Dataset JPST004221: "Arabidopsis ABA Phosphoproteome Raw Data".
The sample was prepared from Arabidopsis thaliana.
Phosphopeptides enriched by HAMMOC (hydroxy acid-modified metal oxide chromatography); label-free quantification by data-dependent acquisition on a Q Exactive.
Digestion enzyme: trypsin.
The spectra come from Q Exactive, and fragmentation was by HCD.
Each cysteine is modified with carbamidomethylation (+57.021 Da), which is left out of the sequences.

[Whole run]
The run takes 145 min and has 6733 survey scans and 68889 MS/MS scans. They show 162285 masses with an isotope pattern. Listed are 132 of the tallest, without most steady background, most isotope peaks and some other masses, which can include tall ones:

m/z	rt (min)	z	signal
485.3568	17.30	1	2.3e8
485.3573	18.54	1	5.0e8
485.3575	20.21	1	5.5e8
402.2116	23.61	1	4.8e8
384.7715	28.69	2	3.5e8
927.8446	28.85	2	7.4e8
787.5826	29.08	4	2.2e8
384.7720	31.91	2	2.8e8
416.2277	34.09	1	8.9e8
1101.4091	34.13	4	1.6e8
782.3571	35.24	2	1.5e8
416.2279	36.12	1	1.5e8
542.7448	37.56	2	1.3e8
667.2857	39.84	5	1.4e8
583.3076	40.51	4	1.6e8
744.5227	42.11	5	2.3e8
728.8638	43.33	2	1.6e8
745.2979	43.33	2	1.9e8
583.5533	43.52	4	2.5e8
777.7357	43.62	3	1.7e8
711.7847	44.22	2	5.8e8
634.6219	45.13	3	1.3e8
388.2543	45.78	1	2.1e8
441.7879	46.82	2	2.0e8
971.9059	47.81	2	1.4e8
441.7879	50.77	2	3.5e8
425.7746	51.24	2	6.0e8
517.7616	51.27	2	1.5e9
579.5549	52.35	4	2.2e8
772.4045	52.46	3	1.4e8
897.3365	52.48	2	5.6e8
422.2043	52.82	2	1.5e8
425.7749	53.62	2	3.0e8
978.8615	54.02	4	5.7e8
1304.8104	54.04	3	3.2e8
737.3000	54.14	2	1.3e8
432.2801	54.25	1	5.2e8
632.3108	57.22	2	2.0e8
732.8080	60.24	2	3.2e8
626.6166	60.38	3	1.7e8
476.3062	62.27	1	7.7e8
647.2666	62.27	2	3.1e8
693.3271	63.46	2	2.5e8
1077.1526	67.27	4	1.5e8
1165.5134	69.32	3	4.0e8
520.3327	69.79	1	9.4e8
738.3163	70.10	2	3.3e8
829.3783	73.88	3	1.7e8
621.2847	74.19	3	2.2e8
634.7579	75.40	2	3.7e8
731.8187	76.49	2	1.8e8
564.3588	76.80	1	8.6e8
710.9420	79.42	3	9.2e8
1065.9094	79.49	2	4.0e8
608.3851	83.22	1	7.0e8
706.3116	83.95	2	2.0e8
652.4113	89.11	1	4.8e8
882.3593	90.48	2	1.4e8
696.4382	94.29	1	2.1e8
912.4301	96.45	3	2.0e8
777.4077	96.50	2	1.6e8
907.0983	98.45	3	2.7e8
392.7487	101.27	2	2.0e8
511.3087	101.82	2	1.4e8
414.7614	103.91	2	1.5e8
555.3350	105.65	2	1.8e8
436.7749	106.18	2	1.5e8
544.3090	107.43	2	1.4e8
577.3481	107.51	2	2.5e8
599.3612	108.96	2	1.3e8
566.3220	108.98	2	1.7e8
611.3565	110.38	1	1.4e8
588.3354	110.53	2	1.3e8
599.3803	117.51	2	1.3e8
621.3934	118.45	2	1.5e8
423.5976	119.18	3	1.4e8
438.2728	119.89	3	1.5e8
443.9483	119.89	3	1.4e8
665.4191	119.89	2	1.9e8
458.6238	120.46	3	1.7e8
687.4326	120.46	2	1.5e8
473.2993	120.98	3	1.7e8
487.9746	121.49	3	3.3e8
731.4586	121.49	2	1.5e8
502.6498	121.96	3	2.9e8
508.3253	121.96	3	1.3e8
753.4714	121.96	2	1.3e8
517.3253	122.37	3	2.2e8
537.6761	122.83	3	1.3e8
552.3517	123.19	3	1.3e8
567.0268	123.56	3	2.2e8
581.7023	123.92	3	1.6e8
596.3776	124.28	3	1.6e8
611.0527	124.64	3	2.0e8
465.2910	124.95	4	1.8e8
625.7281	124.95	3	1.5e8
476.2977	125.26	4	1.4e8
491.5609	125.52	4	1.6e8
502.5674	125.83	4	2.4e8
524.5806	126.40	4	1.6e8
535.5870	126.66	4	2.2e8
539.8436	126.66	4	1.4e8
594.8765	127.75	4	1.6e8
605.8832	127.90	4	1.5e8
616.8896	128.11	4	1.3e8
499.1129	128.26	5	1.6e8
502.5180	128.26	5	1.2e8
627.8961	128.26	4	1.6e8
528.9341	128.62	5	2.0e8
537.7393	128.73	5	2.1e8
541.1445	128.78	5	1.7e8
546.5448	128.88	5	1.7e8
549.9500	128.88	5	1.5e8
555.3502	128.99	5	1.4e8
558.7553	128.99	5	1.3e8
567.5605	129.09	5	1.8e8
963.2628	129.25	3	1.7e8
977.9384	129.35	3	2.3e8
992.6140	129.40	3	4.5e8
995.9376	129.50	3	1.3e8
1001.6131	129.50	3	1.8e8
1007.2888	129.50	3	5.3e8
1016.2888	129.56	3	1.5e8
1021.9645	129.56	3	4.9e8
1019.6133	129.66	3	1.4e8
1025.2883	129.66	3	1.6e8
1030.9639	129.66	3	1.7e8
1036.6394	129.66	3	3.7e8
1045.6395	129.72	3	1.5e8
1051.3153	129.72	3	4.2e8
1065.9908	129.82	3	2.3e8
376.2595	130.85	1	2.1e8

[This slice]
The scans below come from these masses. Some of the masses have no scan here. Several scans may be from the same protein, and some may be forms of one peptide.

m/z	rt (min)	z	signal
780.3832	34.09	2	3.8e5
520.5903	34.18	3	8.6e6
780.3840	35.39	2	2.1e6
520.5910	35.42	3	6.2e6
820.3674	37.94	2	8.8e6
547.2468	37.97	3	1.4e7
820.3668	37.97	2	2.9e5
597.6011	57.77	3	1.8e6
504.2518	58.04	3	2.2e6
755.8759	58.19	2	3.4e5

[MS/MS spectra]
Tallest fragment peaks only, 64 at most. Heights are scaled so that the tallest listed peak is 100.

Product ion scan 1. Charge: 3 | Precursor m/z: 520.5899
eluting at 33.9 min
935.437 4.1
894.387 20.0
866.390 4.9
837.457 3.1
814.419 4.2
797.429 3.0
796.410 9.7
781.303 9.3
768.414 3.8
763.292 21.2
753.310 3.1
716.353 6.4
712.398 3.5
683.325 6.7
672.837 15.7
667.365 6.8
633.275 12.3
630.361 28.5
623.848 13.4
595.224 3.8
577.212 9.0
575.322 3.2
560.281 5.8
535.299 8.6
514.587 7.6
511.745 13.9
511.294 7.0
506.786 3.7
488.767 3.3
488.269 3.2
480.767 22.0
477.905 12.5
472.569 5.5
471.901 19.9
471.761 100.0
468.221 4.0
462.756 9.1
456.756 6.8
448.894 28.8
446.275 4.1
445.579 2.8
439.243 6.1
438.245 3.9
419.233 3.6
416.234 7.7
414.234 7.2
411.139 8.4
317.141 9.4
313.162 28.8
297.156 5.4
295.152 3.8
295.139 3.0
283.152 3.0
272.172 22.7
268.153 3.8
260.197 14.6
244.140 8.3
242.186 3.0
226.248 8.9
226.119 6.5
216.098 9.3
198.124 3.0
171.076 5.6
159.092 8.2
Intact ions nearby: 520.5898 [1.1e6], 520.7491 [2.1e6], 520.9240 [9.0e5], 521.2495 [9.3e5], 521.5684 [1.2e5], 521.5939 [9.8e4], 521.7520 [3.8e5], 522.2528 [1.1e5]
Rank 1: GASPQAISSKPPS[Phospho]PR
Match probability: 99%
Protein: Protein IQ-DOMAIN 14 (IQD14, Q8LPG9)
Fragment matches:
216.098	b_3
268.153	y_5-H3PO4²⁺
272.172	y_2
295.139	b_4-H2O
297.156	internal PQA
317.141	y_5²⁺
419.233	y_8-H3PO4²⁺
438.245	y_4-H3PO4
448.894	y_12³⁺
468.221	y_8²⁺
477.905	y_13³⁺
511.294	y_10-H3PO4²⁺
514.587	parent-H2O³⁺
535.299	y_5-H3PO4
560.281	y_10²⁺
575.322	y_11-H3PO4²⁺
623.848	y_12-H3PO4²⁺
633.275	y_5
667.365	y_13-H3PO4²⁺
672.837	y_12²⁺
716.353	y_13²⁺
837.457	y_8-H3PO4
935.437	y_8

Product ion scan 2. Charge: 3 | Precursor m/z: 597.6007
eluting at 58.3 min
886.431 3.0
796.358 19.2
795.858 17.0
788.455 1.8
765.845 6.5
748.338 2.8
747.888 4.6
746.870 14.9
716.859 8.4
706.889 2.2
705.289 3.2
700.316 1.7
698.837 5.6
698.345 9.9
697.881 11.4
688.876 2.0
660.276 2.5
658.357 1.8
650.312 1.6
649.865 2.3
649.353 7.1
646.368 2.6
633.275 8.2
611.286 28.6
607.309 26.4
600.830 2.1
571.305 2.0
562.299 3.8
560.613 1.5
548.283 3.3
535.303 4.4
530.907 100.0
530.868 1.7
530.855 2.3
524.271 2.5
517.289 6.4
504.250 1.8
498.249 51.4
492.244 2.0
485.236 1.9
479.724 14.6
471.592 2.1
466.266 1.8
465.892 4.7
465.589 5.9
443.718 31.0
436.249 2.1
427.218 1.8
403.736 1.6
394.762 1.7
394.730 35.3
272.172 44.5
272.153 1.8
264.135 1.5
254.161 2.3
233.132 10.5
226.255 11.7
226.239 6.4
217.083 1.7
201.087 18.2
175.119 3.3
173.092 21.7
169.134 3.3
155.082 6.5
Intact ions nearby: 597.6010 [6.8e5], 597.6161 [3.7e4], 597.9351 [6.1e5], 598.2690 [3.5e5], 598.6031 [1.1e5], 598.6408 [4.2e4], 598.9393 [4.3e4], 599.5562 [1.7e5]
Rank 1: AEPPTLDT[Phospho]PRPPS[Phospho]PR
Match probability: 95%
Protein: Protein IQ-DOMAIN 14 (IQD14, Q8LPG9)
Fragment matches:
173.092	a_2
175.119	y_1
201.087	b_2
254.161	y_2-H2O
272.172	y_2
394.730	y_7-H3PO4²⁺
427.218	internal PTLD
443.718	y_7²⁺
485.236	y_8-H3PO4²⁺
524.271	internal PPTLD
530.907	y_13³⁺
535.303	y_5-H3PO4
633.275	y_5
698.345	y_12-H3PO4²⁺
705.289	internal PPTLDT[Phospho]
746.870	y_13-H3PO4²⁺
788.455	y_7-H3PO4
795.858	y_13²⁺
796.358	y_13²⁺ 13C
886.431	y_7

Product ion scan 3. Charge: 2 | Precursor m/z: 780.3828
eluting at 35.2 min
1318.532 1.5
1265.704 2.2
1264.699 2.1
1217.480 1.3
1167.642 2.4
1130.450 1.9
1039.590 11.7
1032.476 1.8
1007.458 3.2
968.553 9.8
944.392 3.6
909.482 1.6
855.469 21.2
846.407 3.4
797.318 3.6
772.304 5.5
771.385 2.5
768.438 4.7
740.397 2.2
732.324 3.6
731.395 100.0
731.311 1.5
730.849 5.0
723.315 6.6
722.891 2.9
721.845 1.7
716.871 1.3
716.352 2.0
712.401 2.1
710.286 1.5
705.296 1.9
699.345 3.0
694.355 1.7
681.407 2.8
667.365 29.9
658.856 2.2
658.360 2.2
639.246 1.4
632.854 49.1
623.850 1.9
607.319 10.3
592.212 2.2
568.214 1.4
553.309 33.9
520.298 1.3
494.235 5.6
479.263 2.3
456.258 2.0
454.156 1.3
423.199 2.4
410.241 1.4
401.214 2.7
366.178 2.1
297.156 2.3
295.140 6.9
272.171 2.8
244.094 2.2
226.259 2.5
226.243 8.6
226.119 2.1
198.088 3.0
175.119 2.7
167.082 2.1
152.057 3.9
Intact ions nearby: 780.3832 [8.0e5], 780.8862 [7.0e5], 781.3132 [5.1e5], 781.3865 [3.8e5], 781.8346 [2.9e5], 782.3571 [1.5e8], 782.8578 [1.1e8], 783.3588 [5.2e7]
Rank 1: GAS[Phospho]PQAISSKPPSPR
Match probability: 99%
Protein: Protein IQ-DOMAIN 14 (IQD14, Q8LPG9)
Fragment matches:
175.119	y_1
198.088	b_3-H3PO4
226.119	internal PQ
272.171	y_2
295.140	b_4-H3PO4
297.156	internal PQA
410.241	internal PQAI
423.199	b_5-H3PO4
456.258	y_4
494.235	b_6-H3PO4
520.298	y_10²⁺
553.309	y_5
592.212	b_6
607.319	b_7-H3PO4
623.850	y_12-H2O²⁺
632.854	y_12²⁺
667.365	y_13-H3PO4²⁺
681.407	y_6
694.355	b_8-H3PO4
705.296	b_7
716.352	y_13²⁺
731.395	parent-H3PO4²⁺
768.438	y_7
855.469	y_8
909.482	b_10-H3PO4
968.553	y_9
1007.458	b_10
1039.590	y_10
1167.642	y_11
1264.699	y_12
1265.704	y_12 13C

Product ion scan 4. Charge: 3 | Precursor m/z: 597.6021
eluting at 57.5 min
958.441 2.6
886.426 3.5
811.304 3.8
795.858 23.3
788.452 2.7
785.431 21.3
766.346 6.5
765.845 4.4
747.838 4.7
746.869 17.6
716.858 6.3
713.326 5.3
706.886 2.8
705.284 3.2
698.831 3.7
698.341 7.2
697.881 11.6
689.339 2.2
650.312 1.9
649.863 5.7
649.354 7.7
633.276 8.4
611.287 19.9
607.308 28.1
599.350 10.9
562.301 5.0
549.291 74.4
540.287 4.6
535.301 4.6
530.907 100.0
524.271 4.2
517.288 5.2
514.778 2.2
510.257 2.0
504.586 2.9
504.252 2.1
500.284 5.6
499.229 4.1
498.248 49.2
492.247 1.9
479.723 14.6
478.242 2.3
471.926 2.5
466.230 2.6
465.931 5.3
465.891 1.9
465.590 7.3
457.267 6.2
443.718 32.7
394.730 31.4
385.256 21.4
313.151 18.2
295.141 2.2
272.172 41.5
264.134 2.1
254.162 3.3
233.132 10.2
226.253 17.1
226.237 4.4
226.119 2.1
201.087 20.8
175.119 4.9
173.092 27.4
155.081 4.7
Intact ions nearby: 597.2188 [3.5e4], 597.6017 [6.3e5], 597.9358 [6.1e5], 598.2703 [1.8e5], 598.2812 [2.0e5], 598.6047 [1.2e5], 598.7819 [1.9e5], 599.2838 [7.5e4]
The same precursor as scan 2. Shared peaks include that scan's b_2, y_1, y_2, y_5, y_7, y_7²⁺, y_13²⁺ and y_13³⁺.
Rank 1: AEPPTLDT[Phospho]PRPPS[Phospho]PR
Match probability: 55%
Other possibilities: AEPPT[Phospho]LDTPRPPS[Phospho]PR (confidence 35%)
The site of the modification is ambiguous.
Protein: Protein IQ-DOMAIN 14 (IQD14, Q8LPG9)
Fragment matches (first sequence):
173.092	a_2
175.119	y_1
201.087	b_2
254.162	y_2-H2O
272.172	y_2
394.730	y_7-H3PO4²⁺
443.718	y_7²⁺
524.271	internal PPTLD
530.907	y_13³⁺
535.301	y_5-H3PO4
633.276	y_5
698.341	y_12-H3PO4²⁺
705.284	internal PPTLDT[Phospho]
746.869	y_13-H3PO4²⁺
788.452	y_7-H3PO4
795.858	y_13²⁺
886.426	y_7

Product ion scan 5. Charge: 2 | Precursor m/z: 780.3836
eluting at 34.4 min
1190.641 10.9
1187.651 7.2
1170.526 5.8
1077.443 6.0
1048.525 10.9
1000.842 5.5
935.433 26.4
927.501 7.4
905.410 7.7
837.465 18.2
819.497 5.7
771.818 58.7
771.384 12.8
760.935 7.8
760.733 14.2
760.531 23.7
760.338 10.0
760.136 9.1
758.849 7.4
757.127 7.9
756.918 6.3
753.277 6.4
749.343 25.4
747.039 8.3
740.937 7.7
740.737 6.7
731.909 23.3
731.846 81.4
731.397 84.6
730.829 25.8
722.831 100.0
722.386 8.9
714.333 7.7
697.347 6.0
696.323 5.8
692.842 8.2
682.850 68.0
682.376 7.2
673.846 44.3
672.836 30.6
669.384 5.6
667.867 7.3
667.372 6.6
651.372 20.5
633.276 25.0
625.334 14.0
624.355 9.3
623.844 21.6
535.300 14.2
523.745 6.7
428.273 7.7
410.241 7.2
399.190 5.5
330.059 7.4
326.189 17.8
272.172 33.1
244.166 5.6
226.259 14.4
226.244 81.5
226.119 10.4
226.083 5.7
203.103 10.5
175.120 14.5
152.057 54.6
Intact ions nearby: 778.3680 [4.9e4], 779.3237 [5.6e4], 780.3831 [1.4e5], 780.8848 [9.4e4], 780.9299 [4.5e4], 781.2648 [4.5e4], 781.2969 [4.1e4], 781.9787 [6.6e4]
Same neutral mass as scan 1, at another charge and at about the same time. The peaks in common include scan 1's y_2, y_5, y_8 and y_12²⁺.
Rank 1: GASPQAISSKPPS[Phospho]PR
Match probability: 99%
Protein: Protein IQ-DOMAIN 14 (IQD14, Q8LPG9)
Fragment matches:
175.120	y_1
272.172	y_2
410.241	internal PQAI
535.300	y_5-H3PO4
623.844	y_12-H3PO4²⁺
625.334	b_7
633.276	y_5
667.372	y_13-H3PO4²⁺
672.836	y_12²⁺
731.397	parent-H3PO4²⁺
771.384	parent-H2O²⁺
837.465	y_8-H3PO4
927.501	b_10
935.433	y_8
1048.525	y_9

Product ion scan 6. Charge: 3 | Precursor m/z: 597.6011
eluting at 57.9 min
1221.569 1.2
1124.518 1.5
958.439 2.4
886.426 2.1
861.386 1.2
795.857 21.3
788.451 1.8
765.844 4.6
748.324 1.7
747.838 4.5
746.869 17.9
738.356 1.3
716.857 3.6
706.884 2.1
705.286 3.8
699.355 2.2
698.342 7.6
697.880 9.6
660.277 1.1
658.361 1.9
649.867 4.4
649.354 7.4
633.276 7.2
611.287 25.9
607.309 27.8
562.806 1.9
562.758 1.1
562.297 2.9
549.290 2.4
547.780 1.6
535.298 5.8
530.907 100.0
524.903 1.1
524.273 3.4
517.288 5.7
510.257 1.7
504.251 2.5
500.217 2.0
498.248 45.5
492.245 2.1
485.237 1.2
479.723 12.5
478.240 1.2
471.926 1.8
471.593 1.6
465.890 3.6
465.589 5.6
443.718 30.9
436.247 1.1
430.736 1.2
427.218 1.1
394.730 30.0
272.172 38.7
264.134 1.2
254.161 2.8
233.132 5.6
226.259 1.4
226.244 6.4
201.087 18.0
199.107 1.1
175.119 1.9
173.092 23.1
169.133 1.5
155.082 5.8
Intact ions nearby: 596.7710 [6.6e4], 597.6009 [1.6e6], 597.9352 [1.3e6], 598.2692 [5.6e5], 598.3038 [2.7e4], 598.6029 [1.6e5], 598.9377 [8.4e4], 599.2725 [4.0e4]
The same precursor as scan 2 and at about the same time. Shared peaks include that scan's b_2, y_1, y_2, y_5, y_7, y_7²⁺, y_13²⁺ and y_13³⁺.
Rank 1: AEPPTLDT[Phospho]PRPPS[Phospho]PR
Match probability: 95%
Protein: Protein IQ-DOMAIN 14 (IQD14, Q8LPG9)
Fragment matches:
173.092	a_2
175.119	y_1
201.087	b_2
254.161	y_2-H2O
272.172	y_2
394.730	y_7-H3PO4²⁺
427.218	internal PTLD
443.718	y_7²⁺
485.237	y_8-H3PO4²⁺
524.273	internal PPTLD
530.907	y_13³⁺
535.298	y_5-H3PO4
633.276	y_5
698.342	y_12-H3PO4²⁺
705.286	internal PPTLDT[Phospho]
746.869	y_13-H3PO4²⁺
788.451	y_7-H3PO4
795.857	y_13²⁺
886.426	y_7

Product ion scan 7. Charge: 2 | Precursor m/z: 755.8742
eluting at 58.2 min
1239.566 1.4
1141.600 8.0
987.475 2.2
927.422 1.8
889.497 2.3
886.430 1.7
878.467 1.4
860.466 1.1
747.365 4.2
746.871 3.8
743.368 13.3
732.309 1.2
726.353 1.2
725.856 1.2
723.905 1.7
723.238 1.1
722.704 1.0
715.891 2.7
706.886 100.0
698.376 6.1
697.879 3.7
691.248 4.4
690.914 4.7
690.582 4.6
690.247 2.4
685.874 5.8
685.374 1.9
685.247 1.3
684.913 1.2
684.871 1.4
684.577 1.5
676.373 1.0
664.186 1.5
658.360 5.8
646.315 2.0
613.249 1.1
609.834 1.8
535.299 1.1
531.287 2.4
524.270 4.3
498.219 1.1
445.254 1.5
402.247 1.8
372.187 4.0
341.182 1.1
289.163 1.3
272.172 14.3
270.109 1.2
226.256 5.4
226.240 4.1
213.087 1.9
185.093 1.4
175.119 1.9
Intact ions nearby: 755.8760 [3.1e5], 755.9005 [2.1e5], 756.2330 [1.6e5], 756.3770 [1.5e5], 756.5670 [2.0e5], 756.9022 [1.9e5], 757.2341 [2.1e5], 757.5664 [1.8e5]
Relative to scan 2, the neutral mass is about 280.05 Da lighter. Recurring here: scan 2's y_1, y_2 and y_7.
Rank 1: PPTLDTPRPPS[Phospho]PR
Match probability: 99%
Protein: Protein IQ-DOMAIN 14 (IQD14, Q8LPG9)
Fragment matches:
175.119	y_1
272.172	y_2
445.254	y_8-H3PO4²⁺
524.270	b_5
535.299	y_5-H3PO4
609.834	y_11-H3PO4²⁺
658.360	y_12-H3PO4²⁺
706.886	parent-H3PO4²⁺
746.871	parent-H2O²⁺
747.365	parent-NH3²⁺
860.466	b_8-H2O
878.467	b_8
886.430	y_7
889.497	y_8-H3PO4
987.475	y_8
1141.600	b_11-H3PO4
1239.566	b_11

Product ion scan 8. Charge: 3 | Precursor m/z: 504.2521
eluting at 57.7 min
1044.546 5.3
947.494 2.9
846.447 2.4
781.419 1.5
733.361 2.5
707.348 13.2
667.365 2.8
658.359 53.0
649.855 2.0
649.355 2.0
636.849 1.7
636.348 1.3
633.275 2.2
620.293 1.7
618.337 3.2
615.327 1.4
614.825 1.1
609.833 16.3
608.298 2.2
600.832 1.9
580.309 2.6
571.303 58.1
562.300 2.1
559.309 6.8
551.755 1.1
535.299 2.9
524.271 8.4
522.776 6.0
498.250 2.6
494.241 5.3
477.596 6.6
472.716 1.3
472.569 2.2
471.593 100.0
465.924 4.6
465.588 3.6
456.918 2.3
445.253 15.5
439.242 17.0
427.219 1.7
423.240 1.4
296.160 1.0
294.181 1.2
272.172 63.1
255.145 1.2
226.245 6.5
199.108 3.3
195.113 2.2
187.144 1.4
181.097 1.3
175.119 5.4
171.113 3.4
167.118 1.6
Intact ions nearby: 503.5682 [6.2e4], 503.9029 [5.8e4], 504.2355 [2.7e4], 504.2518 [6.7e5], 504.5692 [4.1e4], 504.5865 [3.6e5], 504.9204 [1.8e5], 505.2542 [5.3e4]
Same neutral mass as scan 7, at another charge and at about the same time. Shared peaks include scan 7's b_5, y_1 and y_2.
Rank 1: PPTLDTPRPPS[Phospho]PR
Match probability: 99%
Protein: Protein IQ-DOMAIN 14 (IQD14, Q8LPG9)
Fragment matches:
167.118	a_2
171.113	internal PT-CO
175.119	y_1
181.097	internal PT-H2O
195.113	b_2
199.108	internal PT
255.145	y_2-NH3
272.172	y_2
296.160	b_3
427.219	internal PTLD
445.253	y_8-H3PO4²⁺
471.593	parent-H3PO4³⁺
494.241	y_8²⁺
498.250	parent-H2O³⁺
524.271	b_5
535.299	y_5-H3PO4
551.755	y_9²⁺
559.309	y_10-H3PO4²⁺
571.303	b_11-H3PO4²⁺
608.298	y_10²⁺
609.833	y_11-H3PO4²⁺
620.293	b_11²⁺
633.275	y_5
658.359	y_12-H3PO4²⁺
707.348	y_12²⁺

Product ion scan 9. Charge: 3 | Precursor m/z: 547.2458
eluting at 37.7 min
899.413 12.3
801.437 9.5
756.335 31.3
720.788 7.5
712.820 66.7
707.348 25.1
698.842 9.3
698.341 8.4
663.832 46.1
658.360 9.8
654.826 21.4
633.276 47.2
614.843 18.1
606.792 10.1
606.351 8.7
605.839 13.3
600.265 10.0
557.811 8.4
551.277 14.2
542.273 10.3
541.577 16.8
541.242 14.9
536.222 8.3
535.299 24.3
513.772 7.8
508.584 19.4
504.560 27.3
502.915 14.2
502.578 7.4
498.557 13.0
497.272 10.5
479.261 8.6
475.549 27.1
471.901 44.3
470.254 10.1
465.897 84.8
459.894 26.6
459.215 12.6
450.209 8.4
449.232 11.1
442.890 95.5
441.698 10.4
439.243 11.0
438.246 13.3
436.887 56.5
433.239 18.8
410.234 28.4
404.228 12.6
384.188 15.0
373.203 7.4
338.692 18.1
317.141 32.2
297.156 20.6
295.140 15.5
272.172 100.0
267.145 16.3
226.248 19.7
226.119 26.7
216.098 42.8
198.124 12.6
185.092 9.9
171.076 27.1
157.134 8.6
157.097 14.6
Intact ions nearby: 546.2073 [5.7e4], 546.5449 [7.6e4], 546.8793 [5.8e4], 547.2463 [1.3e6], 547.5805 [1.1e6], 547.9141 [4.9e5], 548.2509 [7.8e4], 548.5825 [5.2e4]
Relative to scan 5, the neutral mass is about 79.96 Da heavier. Recurring here: that scan's y_2 and y_5. Shifted by that mass, divided by the ion's charge: that scan's y_12²⁺ to 712.820.
Rank 1: GASPQAIS[Phospho]SKPPS[Phospho]PR
Match probability: 85%
Other possibilities: GASPQAISS[Phospho]KPPS[Phospho]PR (confidence 15%)
The site of the modification is ambiguous.
Protein: Protein IQ-DOMAIN 14 (IQD14, Q8LPG9)
Fragment matches (first sequence):
216.098	b_3
272.172	y_2
295.140	b_4-H2O
297.156	internal PQA
317.141	y_5²⁺
384.188	internal ASPQ
438.246	y_4-H3PO4
459.215	y_8-H3PO4²⁺
475.549	y_12³⁺
504.560	y_13³⁺
535.299	y_5-H3PO4
536.222	y_4
541.242	parent-H2O³⁺
541.577	parent-H2O³⁺ 13C
551.277	y_10-H3PO4²⁺
600.265	y_10²⁺
633.276	y_5
663.832	y_12-H3PO4²⁺
707.348	y_13-H3PO4²⁺
712.820	y_12²⁺
756.335	y_13²⁺

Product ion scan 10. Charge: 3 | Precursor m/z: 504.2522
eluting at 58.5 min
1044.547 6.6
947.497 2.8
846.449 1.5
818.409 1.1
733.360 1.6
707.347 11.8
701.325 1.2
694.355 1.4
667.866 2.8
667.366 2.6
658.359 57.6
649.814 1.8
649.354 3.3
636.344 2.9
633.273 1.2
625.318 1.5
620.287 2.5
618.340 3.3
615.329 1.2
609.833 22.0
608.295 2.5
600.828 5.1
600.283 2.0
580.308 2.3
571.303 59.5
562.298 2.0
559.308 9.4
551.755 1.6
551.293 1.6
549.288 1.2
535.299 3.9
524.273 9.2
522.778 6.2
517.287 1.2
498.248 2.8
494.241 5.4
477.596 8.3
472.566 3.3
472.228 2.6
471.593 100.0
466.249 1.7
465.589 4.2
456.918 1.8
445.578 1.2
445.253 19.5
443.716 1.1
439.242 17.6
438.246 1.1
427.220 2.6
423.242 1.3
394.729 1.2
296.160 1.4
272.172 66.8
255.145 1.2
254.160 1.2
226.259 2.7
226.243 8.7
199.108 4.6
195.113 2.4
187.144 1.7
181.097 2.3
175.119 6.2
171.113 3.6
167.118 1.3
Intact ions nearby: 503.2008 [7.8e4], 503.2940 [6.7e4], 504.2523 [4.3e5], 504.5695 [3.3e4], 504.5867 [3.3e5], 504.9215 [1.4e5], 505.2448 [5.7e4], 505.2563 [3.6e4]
The same precursor as scan 8. The peaks in common include scan 8's b_11²⁺, y_1, y_2, y_5, y_8²⁺, y_9²⁺, y_10²⁺ and y_12²⁺.
Rank 1: PPTLDTPRPPS[Phospho]PR
Match probability: 99%
Protein: Protein IQ-DOMAIN 14 (IQD14, Q8LPG9)
Fragment matches:
167.118	a_2
171.113	internal PT-CO
175.119	y_1
181.097	internal PT-H2O
195.113	b_2
199.108	internal PT
254.160	y_2-H2O
255.145	y_2-NH3
272.172	y_2
296.160	b_3
394.729	y_7-H3PO4²⁺
427.220	internal PTLD
438.246	y_4-H3PO4
443.716	y_7²⁺
445.253	y_8-H3PO4²⁺
471.593	parent-H3PO4³⁺
494.241	y_8²⁺
498.248	parent-H2O³⁺
524.273	b_5
535.299	y_5-H3PO4
551.755	y_9²⁺
559.308	y_10-H3PO4²⁺
571.303	b_11-H3PO4²⁺
608.295	y_10²⁺
609.833	y_11-H3PO4²⁺
620.287	b_11²⁺
625.318	b_6
633.273	y_5
649.814	y_11-H2O²⁺
658.359	y_12-H3PO4²⁺
707.347	y_12²⁺

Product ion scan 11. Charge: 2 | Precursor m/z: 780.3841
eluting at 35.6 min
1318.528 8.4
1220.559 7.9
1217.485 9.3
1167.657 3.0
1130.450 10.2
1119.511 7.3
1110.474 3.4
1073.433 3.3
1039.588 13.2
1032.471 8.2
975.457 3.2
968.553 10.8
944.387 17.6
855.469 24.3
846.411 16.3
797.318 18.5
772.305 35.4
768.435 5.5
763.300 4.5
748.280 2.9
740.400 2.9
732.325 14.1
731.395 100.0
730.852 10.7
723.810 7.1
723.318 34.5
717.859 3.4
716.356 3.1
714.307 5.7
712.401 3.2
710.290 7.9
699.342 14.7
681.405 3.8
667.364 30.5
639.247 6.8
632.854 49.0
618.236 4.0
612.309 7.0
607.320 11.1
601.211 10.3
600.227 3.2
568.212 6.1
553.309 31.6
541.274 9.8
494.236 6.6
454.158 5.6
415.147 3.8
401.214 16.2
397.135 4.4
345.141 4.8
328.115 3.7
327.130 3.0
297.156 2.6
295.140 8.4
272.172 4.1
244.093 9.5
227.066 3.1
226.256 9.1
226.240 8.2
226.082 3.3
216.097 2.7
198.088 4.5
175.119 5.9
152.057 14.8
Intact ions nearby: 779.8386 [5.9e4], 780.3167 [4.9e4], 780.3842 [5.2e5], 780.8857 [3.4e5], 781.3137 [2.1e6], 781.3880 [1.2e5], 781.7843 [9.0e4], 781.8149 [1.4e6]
The same precursor as scan 3 and at about the same time. Recurring here: scan 3's y_6, y_7, y_8, y_9, y_10, y_11, y_12²⁺ and y_13²⁺.
Rank 1: GAS[Phospho]PQAISSKPPSPR
Match probability: 99%
Protein: Protein IQ-DOMAIN 14 (IQD14, Q8LPG9)
Fragment matches:
175.119	y_1
198.088	b_3-H3PO4
272.172	y_2
295.140	b_4-H3PO4
297.156	internal PQA
494.236	b_6-H3PO4
553.309	y_5
607.320	b_7-H3PO4
632.854	y_12²⁺
667.364	y_13-H3PO4²⁺
681.405	y_6
716.356	y_13²⁺
731.395	parent-H3PO4²⁺
768.435	y_7
855.469	y_8
968.553	y_9
1039.588	y_10
1167.657	y_11

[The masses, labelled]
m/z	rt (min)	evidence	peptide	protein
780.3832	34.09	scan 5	GASPQAISSKPPS[Phospho]PR	IQD14
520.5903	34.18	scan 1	GASPQAISSKPPS[Phospho]PR	IQD14
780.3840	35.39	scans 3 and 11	GAS[Phospho]PQAISSKPPSPR	IQD14
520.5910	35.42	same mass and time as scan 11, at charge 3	GAS[Phospho]PQAISSKPPSPR	IQD14
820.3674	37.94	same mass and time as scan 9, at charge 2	GASPQAIS[Phospho]SKPPS[Phospho]PR (site uncertain)	IQD14
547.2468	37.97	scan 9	GASPQAIS[Phospho]SKPPS[Phospho]PR (site uncertain)	IQD14
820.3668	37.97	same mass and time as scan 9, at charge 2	GASPQAIS[Phospho]SKPPS[Phospho]PR (site uncertain)	IQD14
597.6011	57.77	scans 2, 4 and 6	AEPPTLDT[Phospho]PRPPS[Phospho]PR	IQD14
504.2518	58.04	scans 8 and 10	PPTLDTPRPPS[Phospho]PR	IQD14
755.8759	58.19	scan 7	PPTLDTPRPPS[Phospho]PR	IQD14

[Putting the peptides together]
- Scans 1, 2, 3, 4, 5, 6, 7, 8, 9, 10 and 11: 3 peptides of Protein IQ-DOMAIN 14 (IQD14, Q8LPG9). These scans cover residues 204-233 of its 668 residues.